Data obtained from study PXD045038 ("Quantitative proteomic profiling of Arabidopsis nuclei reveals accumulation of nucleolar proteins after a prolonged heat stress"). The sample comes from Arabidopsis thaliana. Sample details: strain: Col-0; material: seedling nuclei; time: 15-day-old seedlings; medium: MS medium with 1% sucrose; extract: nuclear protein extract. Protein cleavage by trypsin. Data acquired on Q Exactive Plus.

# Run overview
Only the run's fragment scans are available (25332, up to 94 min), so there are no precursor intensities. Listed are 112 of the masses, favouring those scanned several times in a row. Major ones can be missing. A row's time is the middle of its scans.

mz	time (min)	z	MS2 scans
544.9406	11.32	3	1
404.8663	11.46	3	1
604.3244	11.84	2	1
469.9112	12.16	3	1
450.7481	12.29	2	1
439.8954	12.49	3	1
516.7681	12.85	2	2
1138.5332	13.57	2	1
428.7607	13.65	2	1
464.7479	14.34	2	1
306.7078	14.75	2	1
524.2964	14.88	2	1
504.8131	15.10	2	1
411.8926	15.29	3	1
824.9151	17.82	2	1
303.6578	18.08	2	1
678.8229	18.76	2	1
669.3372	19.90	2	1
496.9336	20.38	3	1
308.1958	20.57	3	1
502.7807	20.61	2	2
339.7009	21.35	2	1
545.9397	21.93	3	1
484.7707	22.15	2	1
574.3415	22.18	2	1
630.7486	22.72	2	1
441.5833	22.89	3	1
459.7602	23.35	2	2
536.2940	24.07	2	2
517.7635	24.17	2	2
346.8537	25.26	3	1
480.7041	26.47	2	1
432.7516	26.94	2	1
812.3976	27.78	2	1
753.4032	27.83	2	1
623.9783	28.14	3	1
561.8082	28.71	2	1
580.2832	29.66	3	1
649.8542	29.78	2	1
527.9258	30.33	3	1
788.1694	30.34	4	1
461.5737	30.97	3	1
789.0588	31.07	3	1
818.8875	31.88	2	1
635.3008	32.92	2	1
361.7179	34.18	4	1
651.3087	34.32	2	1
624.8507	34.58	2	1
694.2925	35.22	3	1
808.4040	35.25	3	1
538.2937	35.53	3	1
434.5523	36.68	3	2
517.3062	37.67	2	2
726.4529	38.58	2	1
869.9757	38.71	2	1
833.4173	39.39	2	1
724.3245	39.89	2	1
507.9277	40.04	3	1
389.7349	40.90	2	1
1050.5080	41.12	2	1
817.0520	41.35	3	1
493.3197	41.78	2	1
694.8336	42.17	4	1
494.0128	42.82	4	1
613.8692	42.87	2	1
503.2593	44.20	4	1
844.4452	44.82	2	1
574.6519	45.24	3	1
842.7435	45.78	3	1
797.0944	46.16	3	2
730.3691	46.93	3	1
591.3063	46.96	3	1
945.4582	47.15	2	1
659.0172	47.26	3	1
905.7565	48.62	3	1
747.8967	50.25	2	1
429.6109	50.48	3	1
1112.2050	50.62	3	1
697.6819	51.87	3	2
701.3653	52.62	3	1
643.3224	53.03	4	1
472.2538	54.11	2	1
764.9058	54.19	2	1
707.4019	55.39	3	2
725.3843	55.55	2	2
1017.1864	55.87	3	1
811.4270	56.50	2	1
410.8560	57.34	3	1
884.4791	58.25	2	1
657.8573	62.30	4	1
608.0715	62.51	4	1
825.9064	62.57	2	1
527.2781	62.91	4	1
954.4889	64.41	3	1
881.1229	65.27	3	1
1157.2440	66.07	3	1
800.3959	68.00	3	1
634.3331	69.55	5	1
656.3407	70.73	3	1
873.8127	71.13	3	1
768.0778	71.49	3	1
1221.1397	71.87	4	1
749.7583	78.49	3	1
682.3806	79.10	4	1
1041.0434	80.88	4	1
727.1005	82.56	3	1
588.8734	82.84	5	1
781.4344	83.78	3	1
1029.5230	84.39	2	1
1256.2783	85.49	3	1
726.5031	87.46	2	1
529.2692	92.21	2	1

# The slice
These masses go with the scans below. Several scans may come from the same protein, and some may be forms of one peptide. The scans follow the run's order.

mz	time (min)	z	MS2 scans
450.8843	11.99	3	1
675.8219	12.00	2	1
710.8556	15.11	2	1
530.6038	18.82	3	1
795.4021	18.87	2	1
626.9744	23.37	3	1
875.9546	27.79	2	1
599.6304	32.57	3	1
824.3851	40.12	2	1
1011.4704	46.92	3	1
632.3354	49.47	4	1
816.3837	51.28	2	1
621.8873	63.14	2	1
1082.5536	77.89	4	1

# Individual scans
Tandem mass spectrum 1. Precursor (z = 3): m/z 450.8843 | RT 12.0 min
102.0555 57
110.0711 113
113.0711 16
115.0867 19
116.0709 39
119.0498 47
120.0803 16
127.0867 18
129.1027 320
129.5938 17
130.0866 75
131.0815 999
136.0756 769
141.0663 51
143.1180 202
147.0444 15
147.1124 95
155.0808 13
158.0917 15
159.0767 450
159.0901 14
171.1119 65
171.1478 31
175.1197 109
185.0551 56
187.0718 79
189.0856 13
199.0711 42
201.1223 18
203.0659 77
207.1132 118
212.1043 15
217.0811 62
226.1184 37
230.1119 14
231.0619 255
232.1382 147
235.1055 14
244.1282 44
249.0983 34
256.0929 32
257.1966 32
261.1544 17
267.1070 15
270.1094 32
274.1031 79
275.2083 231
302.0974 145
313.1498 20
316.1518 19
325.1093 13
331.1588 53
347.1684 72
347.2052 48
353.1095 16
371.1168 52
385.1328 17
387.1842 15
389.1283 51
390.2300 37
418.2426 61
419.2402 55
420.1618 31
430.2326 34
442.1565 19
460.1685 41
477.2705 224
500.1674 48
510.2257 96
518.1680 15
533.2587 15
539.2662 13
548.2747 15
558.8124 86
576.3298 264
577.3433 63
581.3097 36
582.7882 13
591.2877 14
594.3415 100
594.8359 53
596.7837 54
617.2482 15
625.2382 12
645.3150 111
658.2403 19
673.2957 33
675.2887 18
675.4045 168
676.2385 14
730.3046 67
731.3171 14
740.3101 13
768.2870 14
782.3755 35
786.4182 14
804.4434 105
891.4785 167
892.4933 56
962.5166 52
Likeliest peptide: SADDASEVVSDKK, probability 0.99
Source protein: Protein disulfide isomerase-like 1-1 (PDIL1-1, Q9XI01)
Ions assigned: y1 at 147.1124, y2 at 275.2083, y3 at 390.2300, y4 at 477.2705, y5 at 576.3298, y6 at 675.4045, y7 at 804.4434, y8 at 891.4785, y9 at 962.5166, y10^2 at 539.2662, y11^2 at 596.7837, b2 at 159.0767, b3 at 274.1031, b4 at 389.1283, b5 at 460.1685, b7 at 676.2385, y1-H2O at 129.1027, y1-NH3 at 130.0866, y2-H2O at 257.1966, y2-NH3^2 at 129.5938, b2-H2O at 141.0663, b3-H2O at 256.0929, b4-H2O at 371.1168, b5-H2O at 442.1565, b7-H2O at 658.2403, a2 at 131.0815, internal SD-H2O at 185.0551, internal AD at 187.0718, internal SE-CO at 189.0856, internal SE-H2O at 199.0711, internal SD at 203.0659, internal SE at 217.0811, internal DD at 231.0619, internal DK at 244.1282, internal ADD at 302.0974, internal SDK-H2O at 313.1498, internal SEV at 316.1518, internal SDK at 331.1588, internal ASEV at 387.1842, imm E at 102.0555

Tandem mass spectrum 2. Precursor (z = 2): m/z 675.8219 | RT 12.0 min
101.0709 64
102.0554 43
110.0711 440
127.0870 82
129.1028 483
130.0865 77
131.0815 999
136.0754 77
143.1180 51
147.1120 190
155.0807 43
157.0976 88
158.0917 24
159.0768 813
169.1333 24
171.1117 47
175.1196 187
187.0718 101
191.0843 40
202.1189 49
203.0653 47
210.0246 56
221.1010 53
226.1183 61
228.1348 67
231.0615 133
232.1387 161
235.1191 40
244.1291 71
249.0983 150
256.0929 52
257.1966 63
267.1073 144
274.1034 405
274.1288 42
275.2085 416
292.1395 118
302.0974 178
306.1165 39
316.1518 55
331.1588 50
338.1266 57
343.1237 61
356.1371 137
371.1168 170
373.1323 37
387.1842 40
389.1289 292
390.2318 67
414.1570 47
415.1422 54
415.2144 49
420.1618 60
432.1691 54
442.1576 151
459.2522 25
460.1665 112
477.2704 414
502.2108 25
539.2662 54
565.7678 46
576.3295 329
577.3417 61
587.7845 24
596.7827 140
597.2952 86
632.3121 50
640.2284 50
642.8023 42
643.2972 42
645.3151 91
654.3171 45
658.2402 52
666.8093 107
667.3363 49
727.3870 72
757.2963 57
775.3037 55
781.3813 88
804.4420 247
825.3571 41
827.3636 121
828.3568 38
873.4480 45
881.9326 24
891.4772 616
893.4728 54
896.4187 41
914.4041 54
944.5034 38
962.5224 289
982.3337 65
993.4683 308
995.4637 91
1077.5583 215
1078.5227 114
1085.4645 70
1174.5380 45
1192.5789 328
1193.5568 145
The same neutral mass as scan 1, at another charge and at about the same time. The peaks in common include that scan's y3, y4, y5, y7, y8, y9, y10^2 and y11^2.
Likeliest peptide: SADDASEVVSDKK, probability 0.99
Source protein: Protein disulfide isomerase-like 1-1 (PDIL1-1, Q9XI01)
Ions assigned: y1 at 147.1120, y2 at 275.2085, y3 at 390.2318, y4 at 477.2704, y5 at 576.3295, y7 at 804.4420, y8 at 891.4772, y9 at 962.5224, y10 at 1077.5583, y10^2 at 539.2662, y11 at 1192.5789, y11^2 at 596.7827, y12^2 at 632.3121, b2 at 159.0768, b3 at 274.1034, b4 at 389.1289, b5 at 460.1665, b8 at 775.3037, y1-H2O at 129.1028, y1-NH3 at 130.0865, y2-H2O at 257.1966, y4-H2O at 459.2522, y9-H2O at 944.5034, y11-H2O at 1174.5380, y11-H2O^2 at 587.7845, b3-H2O at 256.0929, b4-H2O at 371.1168, b5-H2O at 442.1576, b7-H2O at 658.2402, b8-H2O at 757.2963, a2 at 131.0815, a5 at 432.1691, parent-H2O^2 at 666.8093, internal AD at 187.0718, internal SD at 203.0653, internal DD at 231.0615, internal DK at 244.1291, internal ADD at 302.0974, internal SEV at 316.1518, internal SDK at 331.1588, internal ADDA at 373.1323, internal ASEV at 387.1842, imm E at 102.0554

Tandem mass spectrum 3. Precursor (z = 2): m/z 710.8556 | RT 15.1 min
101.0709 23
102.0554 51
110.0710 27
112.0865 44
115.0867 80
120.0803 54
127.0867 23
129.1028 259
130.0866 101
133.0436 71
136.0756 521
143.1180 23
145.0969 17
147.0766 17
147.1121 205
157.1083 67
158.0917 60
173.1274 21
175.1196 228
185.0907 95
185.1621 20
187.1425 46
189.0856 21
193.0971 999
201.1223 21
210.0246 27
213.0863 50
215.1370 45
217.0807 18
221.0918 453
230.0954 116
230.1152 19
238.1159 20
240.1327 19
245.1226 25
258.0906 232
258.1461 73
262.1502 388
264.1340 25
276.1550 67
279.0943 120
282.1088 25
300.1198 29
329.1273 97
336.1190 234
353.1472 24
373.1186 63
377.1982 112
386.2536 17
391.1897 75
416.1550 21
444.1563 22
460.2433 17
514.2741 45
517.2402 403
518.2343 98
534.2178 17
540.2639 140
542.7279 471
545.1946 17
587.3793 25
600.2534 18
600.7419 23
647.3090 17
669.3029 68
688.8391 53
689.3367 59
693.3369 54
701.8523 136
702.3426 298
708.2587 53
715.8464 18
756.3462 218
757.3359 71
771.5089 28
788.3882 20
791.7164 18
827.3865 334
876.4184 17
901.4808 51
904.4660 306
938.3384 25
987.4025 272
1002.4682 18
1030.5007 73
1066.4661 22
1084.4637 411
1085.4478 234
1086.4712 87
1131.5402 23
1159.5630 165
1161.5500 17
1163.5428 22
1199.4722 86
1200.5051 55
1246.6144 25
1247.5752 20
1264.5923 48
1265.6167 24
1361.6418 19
Likeliest peptide: RTGSDGLTLEESR, probability 0.99
Source protein: AT4g22740/T12H17_130 (At4g22740, Q940N4)
Ions assigned: y1 at 175.1196, y2 at 262.1502, y3 at 391.1897, y8 at 904.4660, y11 at 1163.5428, y12 at 1264.5923, b5 at 517.2402, b8 at 788.3882, b9 at 901.4808, b10 at 1030.5007, b11 at 1159.5630, b12 at 1246.6144, y1-H2O at 157.1083, y1-NH3 at 158.0917, y2-NH3 at 245.1226, y9-NH3 at 1002.4682, y12-NH3 at 1247.5752, parent-H2O^2 at 701.8523, parent-NH3^2 at 702.3426, imm E at 102.0554, imm R-NH3 at 112.0865

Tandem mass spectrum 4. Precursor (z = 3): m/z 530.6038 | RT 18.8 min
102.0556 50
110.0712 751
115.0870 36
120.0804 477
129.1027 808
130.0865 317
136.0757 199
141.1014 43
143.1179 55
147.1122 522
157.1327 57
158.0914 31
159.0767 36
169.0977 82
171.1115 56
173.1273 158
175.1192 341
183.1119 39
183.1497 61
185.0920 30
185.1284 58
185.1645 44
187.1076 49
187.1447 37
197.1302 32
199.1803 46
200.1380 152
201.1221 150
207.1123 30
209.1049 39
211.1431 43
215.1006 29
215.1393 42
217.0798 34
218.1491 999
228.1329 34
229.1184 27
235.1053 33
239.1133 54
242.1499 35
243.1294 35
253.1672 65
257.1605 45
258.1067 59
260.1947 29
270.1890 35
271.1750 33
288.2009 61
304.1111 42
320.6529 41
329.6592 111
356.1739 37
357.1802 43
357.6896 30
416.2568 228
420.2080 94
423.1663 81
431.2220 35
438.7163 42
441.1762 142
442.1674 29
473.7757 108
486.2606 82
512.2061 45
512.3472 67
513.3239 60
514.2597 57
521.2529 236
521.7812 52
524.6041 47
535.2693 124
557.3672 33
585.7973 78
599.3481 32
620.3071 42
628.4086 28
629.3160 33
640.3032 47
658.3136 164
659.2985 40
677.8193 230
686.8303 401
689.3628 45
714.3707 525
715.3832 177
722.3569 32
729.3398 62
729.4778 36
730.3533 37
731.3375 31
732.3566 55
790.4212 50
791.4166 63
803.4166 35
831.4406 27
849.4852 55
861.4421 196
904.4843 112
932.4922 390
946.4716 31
Likeliest peptide: LRSELDFAHTSDAK, probability 0.99
Source protein: Protein disulfide isomerase-like 1-1 (PDIL1-1, Q9XI01)
Ions assigned: y1 at 147.1122, y2 at 218.1491, y4 at 420.2080, y5 at 521.2529, y6 at 658.3136, y6^2 at 329.6592, y7 at 729.3398, y8^2 at 438.7163, b2 at 270.1890, b4 at 486.2606, b5 at 599.3481, b6 at 714.3707, b6^2 at 357.6896, b7 at 861.4421, b7^2 at 431.2220, b8 at 932.4922, b9^2 at 535.2693, b10^2 at 585.7973, b11^2 at 629.3160, b12^2 at 686.8303, b13^2 at 722.3569, y1-H2O at 129.1027, y1-NH3 at 130.0865, y2-H2O at 200.1380, y2-NH3 at 201.1221, y6-H2O at 640.3032, y6-H2O^2 at 320.6529, y7-H2O^2 at 356.1739, y13-NH3^2 at 730.3533, b2-NH3 at 253.1672, b11-H2O^2 at 620.3071, b12-H2O^2 at 677.8193, a8 at 904.4843, parent-H2O^3 at 524.6041, internal SE at 217.0798, internal LD at 229.1184, internal HT at 239.1133, internal TSD at 304.1111, imm E at 102.0556, imm H at 110.0712, imm F at 120.0804

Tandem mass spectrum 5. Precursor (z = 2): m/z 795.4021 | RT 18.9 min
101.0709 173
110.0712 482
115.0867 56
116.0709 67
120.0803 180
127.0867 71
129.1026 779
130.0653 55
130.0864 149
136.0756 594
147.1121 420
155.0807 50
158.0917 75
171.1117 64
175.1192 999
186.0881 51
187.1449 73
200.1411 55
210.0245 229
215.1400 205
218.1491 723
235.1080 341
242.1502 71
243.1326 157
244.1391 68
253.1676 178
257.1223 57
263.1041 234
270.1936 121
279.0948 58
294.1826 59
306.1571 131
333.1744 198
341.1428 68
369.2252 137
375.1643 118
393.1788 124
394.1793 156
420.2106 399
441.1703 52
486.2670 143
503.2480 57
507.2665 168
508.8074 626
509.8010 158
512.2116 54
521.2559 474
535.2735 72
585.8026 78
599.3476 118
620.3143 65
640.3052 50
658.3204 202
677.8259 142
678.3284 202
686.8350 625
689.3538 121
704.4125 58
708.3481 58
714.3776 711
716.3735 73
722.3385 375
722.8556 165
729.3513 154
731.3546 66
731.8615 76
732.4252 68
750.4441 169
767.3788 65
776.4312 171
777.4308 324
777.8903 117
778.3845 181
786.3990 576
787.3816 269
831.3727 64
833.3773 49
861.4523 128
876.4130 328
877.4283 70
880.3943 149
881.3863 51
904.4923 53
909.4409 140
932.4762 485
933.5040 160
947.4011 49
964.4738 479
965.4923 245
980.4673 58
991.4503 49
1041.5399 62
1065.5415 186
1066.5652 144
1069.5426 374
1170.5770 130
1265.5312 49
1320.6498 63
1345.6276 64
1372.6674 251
Same neutral mass as scan 4, in a different charge state and at about the same time. Shared peaks include that scan's b10^2, b12^2, y1, y2, y4, y5, y6 and y7.
Likeliest peptide: LRSELDFAHTSDAK, probability 0.99
Source protein: Protein disulfide isomerase-like 1-1 (PDIL1-1, Q9XI01)
Ions assigned: y1 at 147.1121, y2 at 218.1491, y3 at 333.1744, y4 at 420.2106, y5 at 521.2559, y6 at 658.3204, y7 at 729.3513, y8 at 876.4130, y9 at 991.4503, b2 at 270.1936, b4 at 486.2670, b5 at 599.3476, b6 at 714.3776, b7 at 861.4523, b8 at 932.4762, b9 at 1069.5426, b9^2 at 535.2735, b10 at 1170.5770, b10^2 at 585.8026, b12 at 1372.6674, b12^2 at 686.8350, b13^2 at 722.3385, y1-H2O at 129.1026, y1-NH3 at 130.0864, y2-H2O at 200.1411, y5-H2O at 503.2480, y6-H2O at 640.3052, b2-NH3 at 253.1676, b11-H2O^2 at 620.3143, b12-H2O^2 at 677.8259, b12-NH3^2 at 678.3284, a8 at 904.4923, a9 at 1041.5399, parent-H2O^2 at 786.3990, internal EL-CO at 215.1400, internal DF-CO at 235.1080, internal EL at 243.1326, internal RS at 244.1391, internal DF at 263.1041, internal HTSD at 441.1703, imm H at 110.0712, imm F at 120.0803

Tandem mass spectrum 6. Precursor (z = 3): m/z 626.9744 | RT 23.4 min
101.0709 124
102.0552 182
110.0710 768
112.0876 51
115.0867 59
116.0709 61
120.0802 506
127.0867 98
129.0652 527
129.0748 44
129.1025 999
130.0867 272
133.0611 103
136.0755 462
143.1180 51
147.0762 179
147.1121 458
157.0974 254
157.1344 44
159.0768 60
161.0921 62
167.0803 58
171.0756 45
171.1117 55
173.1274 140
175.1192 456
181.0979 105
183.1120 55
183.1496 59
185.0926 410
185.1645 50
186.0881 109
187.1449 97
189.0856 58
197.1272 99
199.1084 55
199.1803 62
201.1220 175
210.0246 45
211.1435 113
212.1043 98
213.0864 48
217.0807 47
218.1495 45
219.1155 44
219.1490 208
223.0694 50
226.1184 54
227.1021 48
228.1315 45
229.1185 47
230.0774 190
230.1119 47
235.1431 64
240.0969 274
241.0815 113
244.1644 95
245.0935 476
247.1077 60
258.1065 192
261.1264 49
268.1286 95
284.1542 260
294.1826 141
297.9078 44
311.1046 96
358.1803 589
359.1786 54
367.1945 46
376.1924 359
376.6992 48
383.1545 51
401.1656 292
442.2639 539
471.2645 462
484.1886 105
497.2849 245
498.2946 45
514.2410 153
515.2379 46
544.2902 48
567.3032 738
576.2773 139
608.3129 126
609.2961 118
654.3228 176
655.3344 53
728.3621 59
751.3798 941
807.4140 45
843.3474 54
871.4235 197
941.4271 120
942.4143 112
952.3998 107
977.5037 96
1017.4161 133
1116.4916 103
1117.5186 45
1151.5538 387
Likeliest peptide: EQPM[Oxidation]LLPSTDPSPSHAR, probability 0.90
Source protein: AT4g22740/T12H17_130 (At4g22740, Q940N4)
Ions assigned: y1 at 175.1192, y5 at 567.3032, y5^2 at 284.1542, y6 at 654.3228, y7 at 751.3798, y7^2 at 376.1924, y11 at 1151.5538, y11^2 at 576.2773, b2 at 258.1065, b6 at 728.3621, y7-H2O^2 at 367.1945, b2-H2O at 240.0969, b2-NH3 at 241.0815, b4-H2O at 484.1886, b7-H2O at 807.4140, a1 at 102.0552, a2 at 230.1119, internal PM[Oxidation]L at 358.1803, internal PSTD at 401.1656, internal PM[Oxidation]LL at 471.2645, imm Q at 101.0709, imm H at 110.0710, imm R-NH3 at 112.0876

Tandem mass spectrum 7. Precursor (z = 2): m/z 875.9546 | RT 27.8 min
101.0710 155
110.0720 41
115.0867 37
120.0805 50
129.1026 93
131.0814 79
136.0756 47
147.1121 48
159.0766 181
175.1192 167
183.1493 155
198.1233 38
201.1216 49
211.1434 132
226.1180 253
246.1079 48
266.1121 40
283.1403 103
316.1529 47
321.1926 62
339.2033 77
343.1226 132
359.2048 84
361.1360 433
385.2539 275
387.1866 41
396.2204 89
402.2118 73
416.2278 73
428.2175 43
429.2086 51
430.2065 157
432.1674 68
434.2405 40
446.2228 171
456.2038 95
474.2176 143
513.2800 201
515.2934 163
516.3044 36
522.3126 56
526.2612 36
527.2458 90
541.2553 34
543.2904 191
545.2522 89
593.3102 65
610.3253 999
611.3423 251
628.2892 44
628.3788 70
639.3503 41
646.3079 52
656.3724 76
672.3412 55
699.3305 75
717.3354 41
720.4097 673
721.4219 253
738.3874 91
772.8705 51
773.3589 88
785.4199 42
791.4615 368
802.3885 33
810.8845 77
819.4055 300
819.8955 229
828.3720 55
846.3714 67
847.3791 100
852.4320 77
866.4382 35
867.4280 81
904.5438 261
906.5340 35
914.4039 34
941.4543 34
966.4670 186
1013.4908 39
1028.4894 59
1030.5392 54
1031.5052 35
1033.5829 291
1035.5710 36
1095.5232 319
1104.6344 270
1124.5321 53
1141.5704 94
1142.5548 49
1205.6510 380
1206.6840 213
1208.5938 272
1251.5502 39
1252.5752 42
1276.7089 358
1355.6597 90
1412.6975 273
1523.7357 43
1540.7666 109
Likeliest peptide: LPQGFIENNQPPGPSR, probability 0.99
Source protein: AT4g22740/T12H17_130 (At4g22740, Q940N4)
Ions assigned: y1 at 175.1192, y3 at 359.2048, y4 at 416.2278, y5 at 513.2800, y6 at 610.3253, y7 at 738.3874, y8 at 852.4320, y9 at 966.4670, y10 at 1095.5232, y11 at 1208.5938, y12 at 1355.6597, y13 at 1412.6975, y14 at 1540.7666, y15^2 at 819.4055, b2 at 211.1434, b3 at 339.2033, b4 at 396.2204, b5 at 543.2904, b6 at 656.3724, b7 at 785.4199, b9 at 1013.4908, b10 at 1141.5704, y6-NH3 at 593.3102, y14-NH3 at 1523.7357, y15-NH3^2 at 810.8845, b3-H2O at 321.1926, b5-NH3 at 526.2612, b6-NH3 at 639.3503, b10-NH3 at 1124.5321, a2 at 183.1493, a6 at 628.3788, parent-NH3^2 at 867.4280, internal PQG at 283.1403, internal PQGF at 430.2065, imm Q at 101.0710, imm F at 120.0805

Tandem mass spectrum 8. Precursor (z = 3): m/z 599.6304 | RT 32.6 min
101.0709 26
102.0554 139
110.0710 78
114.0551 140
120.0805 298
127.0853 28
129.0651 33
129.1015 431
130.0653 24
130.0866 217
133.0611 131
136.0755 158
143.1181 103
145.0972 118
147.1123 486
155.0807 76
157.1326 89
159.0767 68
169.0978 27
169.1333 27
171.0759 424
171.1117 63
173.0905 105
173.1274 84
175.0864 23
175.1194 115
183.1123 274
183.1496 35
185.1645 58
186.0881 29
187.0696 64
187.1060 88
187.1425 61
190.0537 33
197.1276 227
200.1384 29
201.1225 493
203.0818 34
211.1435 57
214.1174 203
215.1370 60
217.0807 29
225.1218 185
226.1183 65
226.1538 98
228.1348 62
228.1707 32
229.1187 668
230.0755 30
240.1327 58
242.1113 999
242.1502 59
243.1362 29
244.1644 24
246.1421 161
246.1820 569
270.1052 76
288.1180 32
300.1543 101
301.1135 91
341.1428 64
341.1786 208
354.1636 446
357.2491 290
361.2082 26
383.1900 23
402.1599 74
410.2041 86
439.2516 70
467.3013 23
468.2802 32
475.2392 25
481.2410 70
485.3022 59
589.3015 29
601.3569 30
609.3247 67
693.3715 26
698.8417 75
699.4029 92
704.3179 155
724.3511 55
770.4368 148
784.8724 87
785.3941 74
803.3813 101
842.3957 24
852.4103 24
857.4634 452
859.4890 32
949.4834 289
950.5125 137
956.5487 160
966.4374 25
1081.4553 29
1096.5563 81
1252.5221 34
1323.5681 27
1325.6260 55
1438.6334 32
Likeliest peptide: LDATANDFPKDTFDVK, probability 0.99
Source protein: Protein disulfide isomerase-like 1-1 (PDIL1-1, Q9XI01)
Ions assigned: y1 at 147.1123, y2 at 246.1820, y3 at 361.2082, y5 at 609.3247, y6 at 724.3511, y8 at 949.4834, y9 at 1096.5563, y11 at 1325.6260, y12^2 at 698.8417, y14^2 at 784.8724, y15^2 at 842.3957, b2 at 229.1187, b3 at 300.1543, y1-H2O at 129.1015, y1-NH3 at 130.0866, y2-H2O at 228.1707, y6-NH3^2 at 354.1636, b4-H2O at 383.1900, a2 at 201.1225, internal DAT at 288.1180, internal AND at 301.1135, internal PKD at 341.1786, internal TAND at 402.1599, internal PKDTF at 589.3015, imm F at 120.0805

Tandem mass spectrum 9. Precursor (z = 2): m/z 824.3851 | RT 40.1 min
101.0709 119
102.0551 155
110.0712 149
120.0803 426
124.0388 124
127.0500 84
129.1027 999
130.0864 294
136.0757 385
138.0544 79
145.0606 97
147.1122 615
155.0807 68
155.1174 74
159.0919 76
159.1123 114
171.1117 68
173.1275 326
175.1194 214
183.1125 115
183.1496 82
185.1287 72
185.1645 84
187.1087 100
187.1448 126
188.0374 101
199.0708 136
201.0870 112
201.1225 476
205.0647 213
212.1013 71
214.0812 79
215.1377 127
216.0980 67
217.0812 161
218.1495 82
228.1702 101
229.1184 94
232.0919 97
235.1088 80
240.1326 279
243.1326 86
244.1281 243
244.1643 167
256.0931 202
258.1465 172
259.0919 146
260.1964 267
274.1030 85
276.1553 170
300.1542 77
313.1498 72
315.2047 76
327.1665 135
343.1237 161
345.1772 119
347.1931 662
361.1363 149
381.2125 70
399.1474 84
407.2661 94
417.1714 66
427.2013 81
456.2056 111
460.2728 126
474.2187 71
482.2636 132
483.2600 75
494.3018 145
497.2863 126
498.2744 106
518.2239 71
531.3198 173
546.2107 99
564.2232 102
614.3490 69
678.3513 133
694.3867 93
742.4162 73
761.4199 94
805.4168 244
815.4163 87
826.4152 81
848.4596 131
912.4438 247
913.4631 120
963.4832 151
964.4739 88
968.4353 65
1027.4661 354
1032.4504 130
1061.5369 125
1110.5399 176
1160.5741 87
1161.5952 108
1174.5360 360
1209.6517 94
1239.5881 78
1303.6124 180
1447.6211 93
Likeliest peptide: LSGSEFDSFM[Oxidation]AIAEK, probability 0.99
Source protein: Protein disulfide isomerase-like 1-1 (PDIL1-1, Q9XI01)
Ions assigned: y1 at 147.1122, y2 at 276.1553, y3 at 347.1931, y4 at 460.2728, y5 at 531.3198, y6 at 678.3513, y8 at 912.4438, y9 at 1027.4661, y10 at 1174.5360, y11 at 1303.6124, y13 at 1447.6211, b2 at 201.1225, b3 at 258.1465, b4 at 345.1772, b5 at 474.2187, y1-H2O at 129.1027, y1-NH3 at 130.0864, y6-CH4SO at 614.3490, y7-CH4SO at 761.4199, y9-CH4SO at 963.4832, y10-CH4SO at 1110.5399, y11-CH4SO at 1239.5881, b2-H2O at 183.1125, b3-H2O at 240.1326, b4-H2O at 327.1665, b5-H2O at 456.2056, a2 at 173.1275, internal SGS-H2O at 214.0812, internal SGS at 232.0919, internal GSE-H2O at 256.0931, internal GSE at 274.1030, internal SGSE at 361.1363, imm E at 102.0551, imm F at 120.0803

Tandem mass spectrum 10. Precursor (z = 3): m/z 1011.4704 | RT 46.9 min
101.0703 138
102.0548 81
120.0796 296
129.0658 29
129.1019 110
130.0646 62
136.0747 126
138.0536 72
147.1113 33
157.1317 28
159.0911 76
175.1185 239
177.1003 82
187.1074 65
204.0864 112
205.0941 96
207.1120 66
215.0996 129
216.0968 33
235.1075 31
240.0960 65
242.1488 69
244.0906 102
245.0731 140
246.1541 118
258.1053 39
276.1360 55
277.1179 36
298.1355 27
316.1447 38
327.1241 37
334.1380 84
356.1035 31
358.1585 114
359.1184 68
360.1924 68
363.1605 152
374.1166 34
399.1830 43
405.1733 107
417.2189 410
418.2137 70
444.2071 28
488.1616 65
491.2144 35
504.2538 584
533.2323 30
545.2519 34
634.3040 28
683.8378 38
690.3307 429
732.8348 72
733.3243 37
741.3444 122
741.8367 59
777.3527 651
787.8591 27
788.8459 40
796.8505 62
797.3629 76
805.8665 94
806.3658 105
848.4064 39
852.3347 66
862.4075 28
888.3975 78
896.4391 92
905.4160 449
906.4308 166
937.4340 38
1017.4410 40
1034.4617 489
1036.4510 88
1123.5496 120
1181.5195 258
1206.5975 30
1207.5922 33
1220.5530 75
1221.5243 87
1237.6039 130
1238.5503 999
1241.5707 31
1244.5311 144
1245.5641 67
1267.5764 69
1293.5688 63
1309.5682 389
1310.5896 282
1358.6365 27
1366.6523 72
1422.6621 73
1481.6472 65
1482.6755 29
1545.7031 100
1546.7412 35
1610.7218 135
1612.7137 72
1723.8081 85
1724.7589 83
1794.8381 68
Likeliest peptide: VDTTQTLHNLNEDELAGFEQSWSGNAR, probability 0.99
Source protein: AT4g22740/T12H17_130 (At4g22740, Q940N4)
Ions assigned: y1 at 175.1185, y2 at 246.1541, y3 at 360.1924, y4 at 417.2189, y5 at 504.2538, y6 at 690.3307, y7 at 777.3527, y8 at 905.4160, y9 at 1034.4617, y10 at 1181.5195, y11 at 1238.5503, y12 at 1309.5682, y13 at 1422.6621, b2 at 215.0996, b3 at 316.1447, b5 at 545.2519, b8 at 896.4391, b10 at 1123.5496, b11 at 1237.6039, b12 at 1366.6523, b12^2 at 683.8378, b13^2 at 741.3444, b14 at 1610.7218, b14^2 at 805.8665, b15 at 1723.8081, b15^2 at 862.4075, b16 at 1794.8381, y8-NH3 at 888.3975, y8-H2O^2 at 444.2071, y9-NH3 at 1017.4410, y11-H2O at 1220.5530, y11-NH3 at 1221.5243, b3-H2O at 298.1355, b4-H2O at 399.1830, b13-NH3^2 at 732.8348, b14-H2O^2 at 796.8505, b14-NH3^2 at 797.3629, a2 at 187.1074, internal AG at 129.0658, internal GF-CO at 177.1003, internal GF at 205.0941, internal QS at 216.0968, internal EQ-H2O at 240.0960, internal LAG at 242.1488, internal NE at 244.0906, internal ED at 245.0731, internal EQ at 258.1053, internal FE at 277.1179, internal GFE at 334.1380, internal DEL at 358.1585, internal NED at 359.1184, internal EDE at 374.1166, internal FEQ at 405.1733, internal NEDE at 488.1616, imm Q at 101.0703, imm E at 102.0548, imm F at 120.0796, imm W at 159.0911, b14^2 isotope at 806.3658

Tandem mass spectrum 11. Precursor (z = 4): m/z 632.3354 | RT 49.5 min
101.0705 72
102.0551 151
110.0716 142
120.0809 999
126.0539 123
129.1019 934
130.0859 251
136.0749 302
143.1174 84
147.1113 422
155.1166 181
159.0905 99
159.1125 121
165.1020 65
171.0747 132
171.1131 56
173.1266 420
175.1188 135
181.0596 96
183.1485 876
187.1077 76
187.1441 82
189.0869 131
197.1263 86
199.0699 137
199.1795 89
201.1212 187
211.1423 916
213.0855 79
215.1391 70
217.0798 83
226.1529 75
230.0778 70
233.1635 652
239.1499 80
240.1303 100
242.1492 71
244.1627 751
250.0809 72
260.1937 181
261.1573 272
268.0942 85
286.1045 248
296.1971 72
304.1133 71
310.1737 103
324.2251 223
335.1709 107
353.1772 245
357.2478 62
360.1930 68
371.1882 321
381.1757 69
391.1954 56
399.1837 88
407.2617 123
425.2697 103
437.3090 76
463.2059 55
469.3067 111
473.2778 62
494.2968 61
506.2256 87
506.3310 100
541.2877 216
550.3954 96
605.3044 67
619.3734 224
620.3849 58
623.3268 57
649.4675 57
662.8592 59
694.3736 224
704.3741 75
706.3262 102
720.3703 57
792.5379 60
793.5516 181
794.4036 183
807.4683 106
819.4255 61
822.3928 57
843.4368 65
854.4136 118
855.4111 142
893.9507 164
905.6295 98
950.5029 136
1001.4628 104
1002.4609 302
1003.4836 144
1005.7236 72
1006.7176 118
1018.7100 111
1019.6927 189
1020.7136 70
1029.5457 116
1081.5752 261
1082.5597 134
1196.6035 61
Likeliest peptide: ESSIPLITVFDKDPNNHPYVIK, probability 0.99
Source protein: Protein disulfide isomerase-like 1-1 (PDIL1-1, Q9XI01)
Ions assigned: y1 at 147.1113, y2 at 260.1937, y5 at 619.3734, y9 at 1081.5752, y9^2 at 541.2877, y10 at 1196.6035, y11^2 at 662.8592, y12^2 at 720.3703, y14^2 at 843.4368, y15^2 at 893.9507, y16^2 at 950.5029, b2 at 217.0798, b3 at 304.1133, y1-H2O at 129.1019, y1-NH3 at 130.0859, b2-H2O at 199.0699, b3-H2O at 286.1045, b4-H2O at 399.1837, a1 at 102.0551, a2 at 189.0869, internal IPL at 324.2251, internal PYV at 360.1930, internal FDK at 391.1954, internal IPLI at 437.3090, internal PNNH at 463.2059, internal PYVI at 473.2778, internal FDKD at 506.2256, imm H at 110.0716, imm F at 120.0809, imm Y at 136.0749

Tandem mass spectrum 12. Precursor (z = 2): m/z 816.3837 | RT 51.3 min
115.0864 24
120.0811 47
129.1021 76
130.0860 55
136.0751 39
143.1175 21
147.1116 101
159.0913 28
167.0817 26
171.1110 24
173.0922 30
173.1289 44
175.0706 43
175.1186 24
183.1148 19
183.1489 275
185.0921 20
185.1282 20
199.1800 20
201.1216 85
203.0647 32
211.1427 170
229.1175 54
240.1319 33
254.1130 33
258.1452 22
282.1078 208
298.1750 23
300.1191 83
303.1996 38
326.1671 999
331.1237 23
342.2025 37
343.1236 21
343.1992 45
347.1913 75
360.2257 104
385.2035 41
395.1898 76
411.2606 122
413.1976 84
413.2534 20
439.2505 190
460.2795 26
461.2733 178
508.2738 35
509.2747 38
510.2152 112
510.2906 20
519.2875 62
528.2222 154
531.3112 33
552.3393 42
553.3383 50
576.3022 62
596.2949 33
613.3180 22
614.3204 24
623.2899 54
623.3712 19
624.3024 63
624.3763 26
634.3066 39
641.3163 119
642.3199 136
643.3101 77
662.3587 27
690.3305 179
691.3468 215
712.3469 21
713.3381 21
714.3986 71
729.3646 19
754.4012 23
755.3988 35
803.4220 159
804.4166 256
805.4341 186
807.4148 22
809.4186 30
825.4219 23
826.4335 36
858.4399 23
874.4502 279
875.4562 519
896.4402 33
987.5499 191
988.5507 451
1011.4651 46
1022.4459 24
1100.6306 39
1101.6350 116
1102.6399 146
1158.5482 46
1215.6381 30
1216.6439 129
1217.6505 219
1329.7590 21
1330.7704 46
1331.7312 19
Against scan 9, the neutral mass is about 16.00 Da lighter. Recurring here: scan 9's b2, b3, y1, y3, y4 and y5. Moved by the same mass: that scan's y6 to 662.3587, y8 to 896.4402, y9 to 1011.4651, y10 to 1158.5482.
Likeliest peptide: LSGSEFDSFMAIAEK, probability 0.90
Source protein: Protein disulfide isomerase-like 1-1 (PDIL1-1, Q9XI01)
Ions assigned: y1 at 147.1116, y3 at 347.1913, y4 at 460.2795, y5 at 531.3112, y6 at 662.3587, y7 at 809.4186, y8 at 896.4402, y9 at 1011.4651, y10 at 1158.5482, b2 at 201.1216, b3 at 258.1452, y1-H2O at 129.1021, y1-NH3 at 130.0860, b2-H2O at 183.1148, b3-H2O at 240.1319, a2 at 173.1289, imm F at 120.0811

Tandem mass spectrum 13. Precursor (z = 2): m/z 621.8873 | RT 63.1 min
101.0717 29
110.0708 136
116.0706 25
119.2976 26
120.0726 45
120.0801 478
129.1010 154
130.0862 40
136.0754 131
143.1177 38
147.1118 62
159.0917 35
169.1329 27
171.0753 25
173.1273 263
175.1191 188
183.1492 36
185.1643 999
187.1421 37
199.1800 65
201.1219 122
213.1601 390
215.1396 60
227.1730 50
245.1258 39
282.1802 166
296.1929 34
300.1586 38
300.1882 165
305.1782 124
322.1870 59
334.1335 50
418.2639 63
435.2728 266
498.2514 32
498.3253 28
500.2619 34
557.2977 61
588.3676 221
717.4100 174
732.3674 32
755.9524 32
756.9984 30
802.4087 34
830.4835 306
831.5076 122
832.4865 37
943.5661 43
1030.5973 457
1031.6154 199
Likeliest peptide: LVSILEGLLGTK, probability 0.99
Source protein: UDP-glucuronate 4-epimerase 6 (GAE6, Q9LIS3)
Ions assigned: y1 at 147.1118, y3 at 305.1782, y4 at 418.2639, y6 at 588.3676, y7 at 717.4100, y8 at 830.4835, y9 at 943.5661, y10 at 1030.5973, b2 at 213.1601, b3 at 300.1882, y1-H2O at 129.1010, y1-NH3 at 130.0862, b3-H2O at 282.1802, a2 at 185.1643, internal SI-CO at 173.1273, internal IL-CO at 199.1800, internal SI at 201.1219, internal IL at 227.1730

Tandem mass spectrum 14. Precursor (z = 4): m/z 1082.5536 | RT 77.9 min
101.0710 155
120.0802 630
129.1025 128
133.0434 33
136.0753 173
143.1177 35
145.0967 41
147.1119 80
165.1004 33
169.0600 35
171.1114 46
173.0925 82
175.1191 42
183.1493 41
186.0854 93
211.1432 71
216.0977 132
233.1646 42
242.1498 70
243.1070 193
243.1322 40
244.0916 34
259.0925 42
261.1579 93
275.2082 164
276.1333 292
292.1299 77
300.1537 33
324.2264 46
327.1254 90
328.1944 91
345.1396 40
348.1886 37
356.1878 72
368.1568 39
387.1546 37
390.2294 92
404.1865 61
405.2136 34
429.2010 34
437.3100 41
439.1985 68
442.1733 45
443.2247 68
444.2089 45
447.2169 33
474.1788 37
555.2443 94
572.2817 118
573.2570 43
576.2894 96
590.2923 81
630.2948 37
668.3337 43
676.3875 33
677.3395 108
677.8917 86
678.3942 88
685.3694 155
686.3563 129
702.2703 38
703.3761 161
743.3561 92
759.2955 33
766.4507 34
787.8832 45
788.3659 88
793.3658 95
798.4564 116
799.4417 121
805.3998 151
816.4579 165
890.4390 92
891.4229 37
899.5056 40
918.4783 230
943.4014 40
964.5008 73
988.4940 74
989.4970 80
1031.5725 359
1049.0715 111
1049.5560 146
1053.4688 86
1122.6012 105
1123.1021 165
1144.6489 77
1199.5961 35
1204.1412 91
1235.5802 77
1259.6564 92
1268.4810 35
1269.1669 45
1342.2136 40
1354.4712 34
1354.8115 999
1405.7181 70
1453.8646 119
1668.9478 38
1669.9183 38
Likeliest peptide: GQGLSFLLGDAENSQGAFQYFGLEESQVPLIIIQTADDKK, probability 0.99
Source protein: Protein disulfide isomerase-like 1-1 (PDIL1-1, Q9XI01)
Ions assigned: y1 at 147.1119, y2 at 275.2082, y3 at 390.2294, y5 at 576.2894, y6 at 677.3395, y7 at 805.3998, y8 at 918.4783, y9 at 1031.5725, y10 at 1144.6489, y12 at 1354.8115, y12^2 at 677.8917, y13 at 1453.8646, y15 at 1668.9478, y16^2 at 899.5056, y19^2 at 1049.0715, y20^2 at 1122.6012, y21^2 at 1204.1412, y25^2 at 1405.7181, b2 at 186.0854, b3 at 243.1070, b4 at 356.1878, b5 at 443.2247, b6 at 590.2923, b7 at 703.3761, b8 at 816.4579, b10 at 988.4940, y1-H2O at 129.1025, y7-NH3 at 788.3659, y22-NH3^2 at 1259.6564, b2-NH3 at 169.0600, b6-H2O at 572.2817, b6-NH3 at 573.2570, b7-H2O at 685.3694, b7-NH3 at 686.3563, b8-H2O at 798.4564, b8-NH3 at 799.4417, a4 at 328.1944, internal GL-CO at 143.1177, internal TA-CO at 145.0967, internal GL at 171.1114, internal TA at 173.0925, internal PL-CO at 183.1493, internal PL at 211.1432, internal SQ at 216.0977, internal FL-CO at 233.1646, internal IQ at 242.1498, internal LE at 243.1322, internal EN at 244.0916, internal EE at 259.0925, internal FL at 261.1579, internal FQ at 276.1333, internal QY at 292.1299, internal GLE at 300.1537, internal PLI at 324.2264, internal ESQ-H2O at 327.1254, internal ESQ at 345.1396, internal LSF at 348.1886, internal YFG at 368.1568, internal GLSF at 405.2136, internal PLII at 437.3100, internal ESQV at 444.2089, internal EESQ at 474.1788, imm Q at 101.0710, imm F at 120.0802, imm Y at 136.0753, y12^2 isotope at 678.3942, b10 isotope at 989.4970, y20^2 isotope at 1123.1021

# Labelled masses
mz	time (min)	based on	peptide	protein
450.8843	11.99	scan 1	SADDASEVVSDKK	PDIL1-1
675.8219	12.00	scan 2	SADDASEVVSDKK	PDIL1-1
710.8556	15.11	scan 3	RTGSDGLTLEESR	AT4g22740/T12H17_130 (Q940N4)
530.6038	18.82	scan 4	LRSELDFAHTSDAK	PDIL1-1
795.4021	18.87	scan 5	LRSELDFAHTSDAK	PDIL1-1
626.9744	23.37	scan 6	EQPM[Oxidation]LLPSTDPSPSHAR	AT4g22740/T12H17_130 (Q940N4)
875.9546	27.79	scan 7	LPQGFIENNQPPGPSR	AT4g22740/T12H17_130 (Q940N4)
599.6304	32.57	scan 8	LDATANDFPKDTFDVK	PDIL1-1
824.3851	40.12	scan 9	LSGSEFDSFM[Oxidation]AIAEK	PDIL1-1
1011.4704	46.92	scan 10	VDTTQTLHNLNEDELAGFEQSWSGNAR	AT4g22740/T12H17_130 (Q940N4)
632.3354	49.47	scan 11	ESSIPLITVFDKDPNNHPYVIK	PDIL1-1
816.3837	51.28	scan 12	LSGSEFDSFMAIAEK	PDIL1-1
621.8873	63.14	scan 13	LVSILEGLLGTK	GAE6
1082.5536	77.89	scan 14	GQGLSFLLGDAENSQGAFQYFGLEESQVPLIIIQTADDKK	PDIL1-1

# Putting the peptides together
- Scans 1, 2, 4, 5, 8, 9, 11, 12 and 14: 6 peptides of Protein disulfide isomerase-like 1-1 (PDIL1-1, Q9XI01). These scans cover residues 149-161, 171-199, 240-261, 297-336 and 432-447 of its 501 residues.
- Scans 3, 6, 7 and 10: 4 peptides of AT4g22740/T12H17_130 (At4g22740, Q940N4). These scans cover residues 89-104, 229-241, 275-301 and 321-337 of its 356 residues.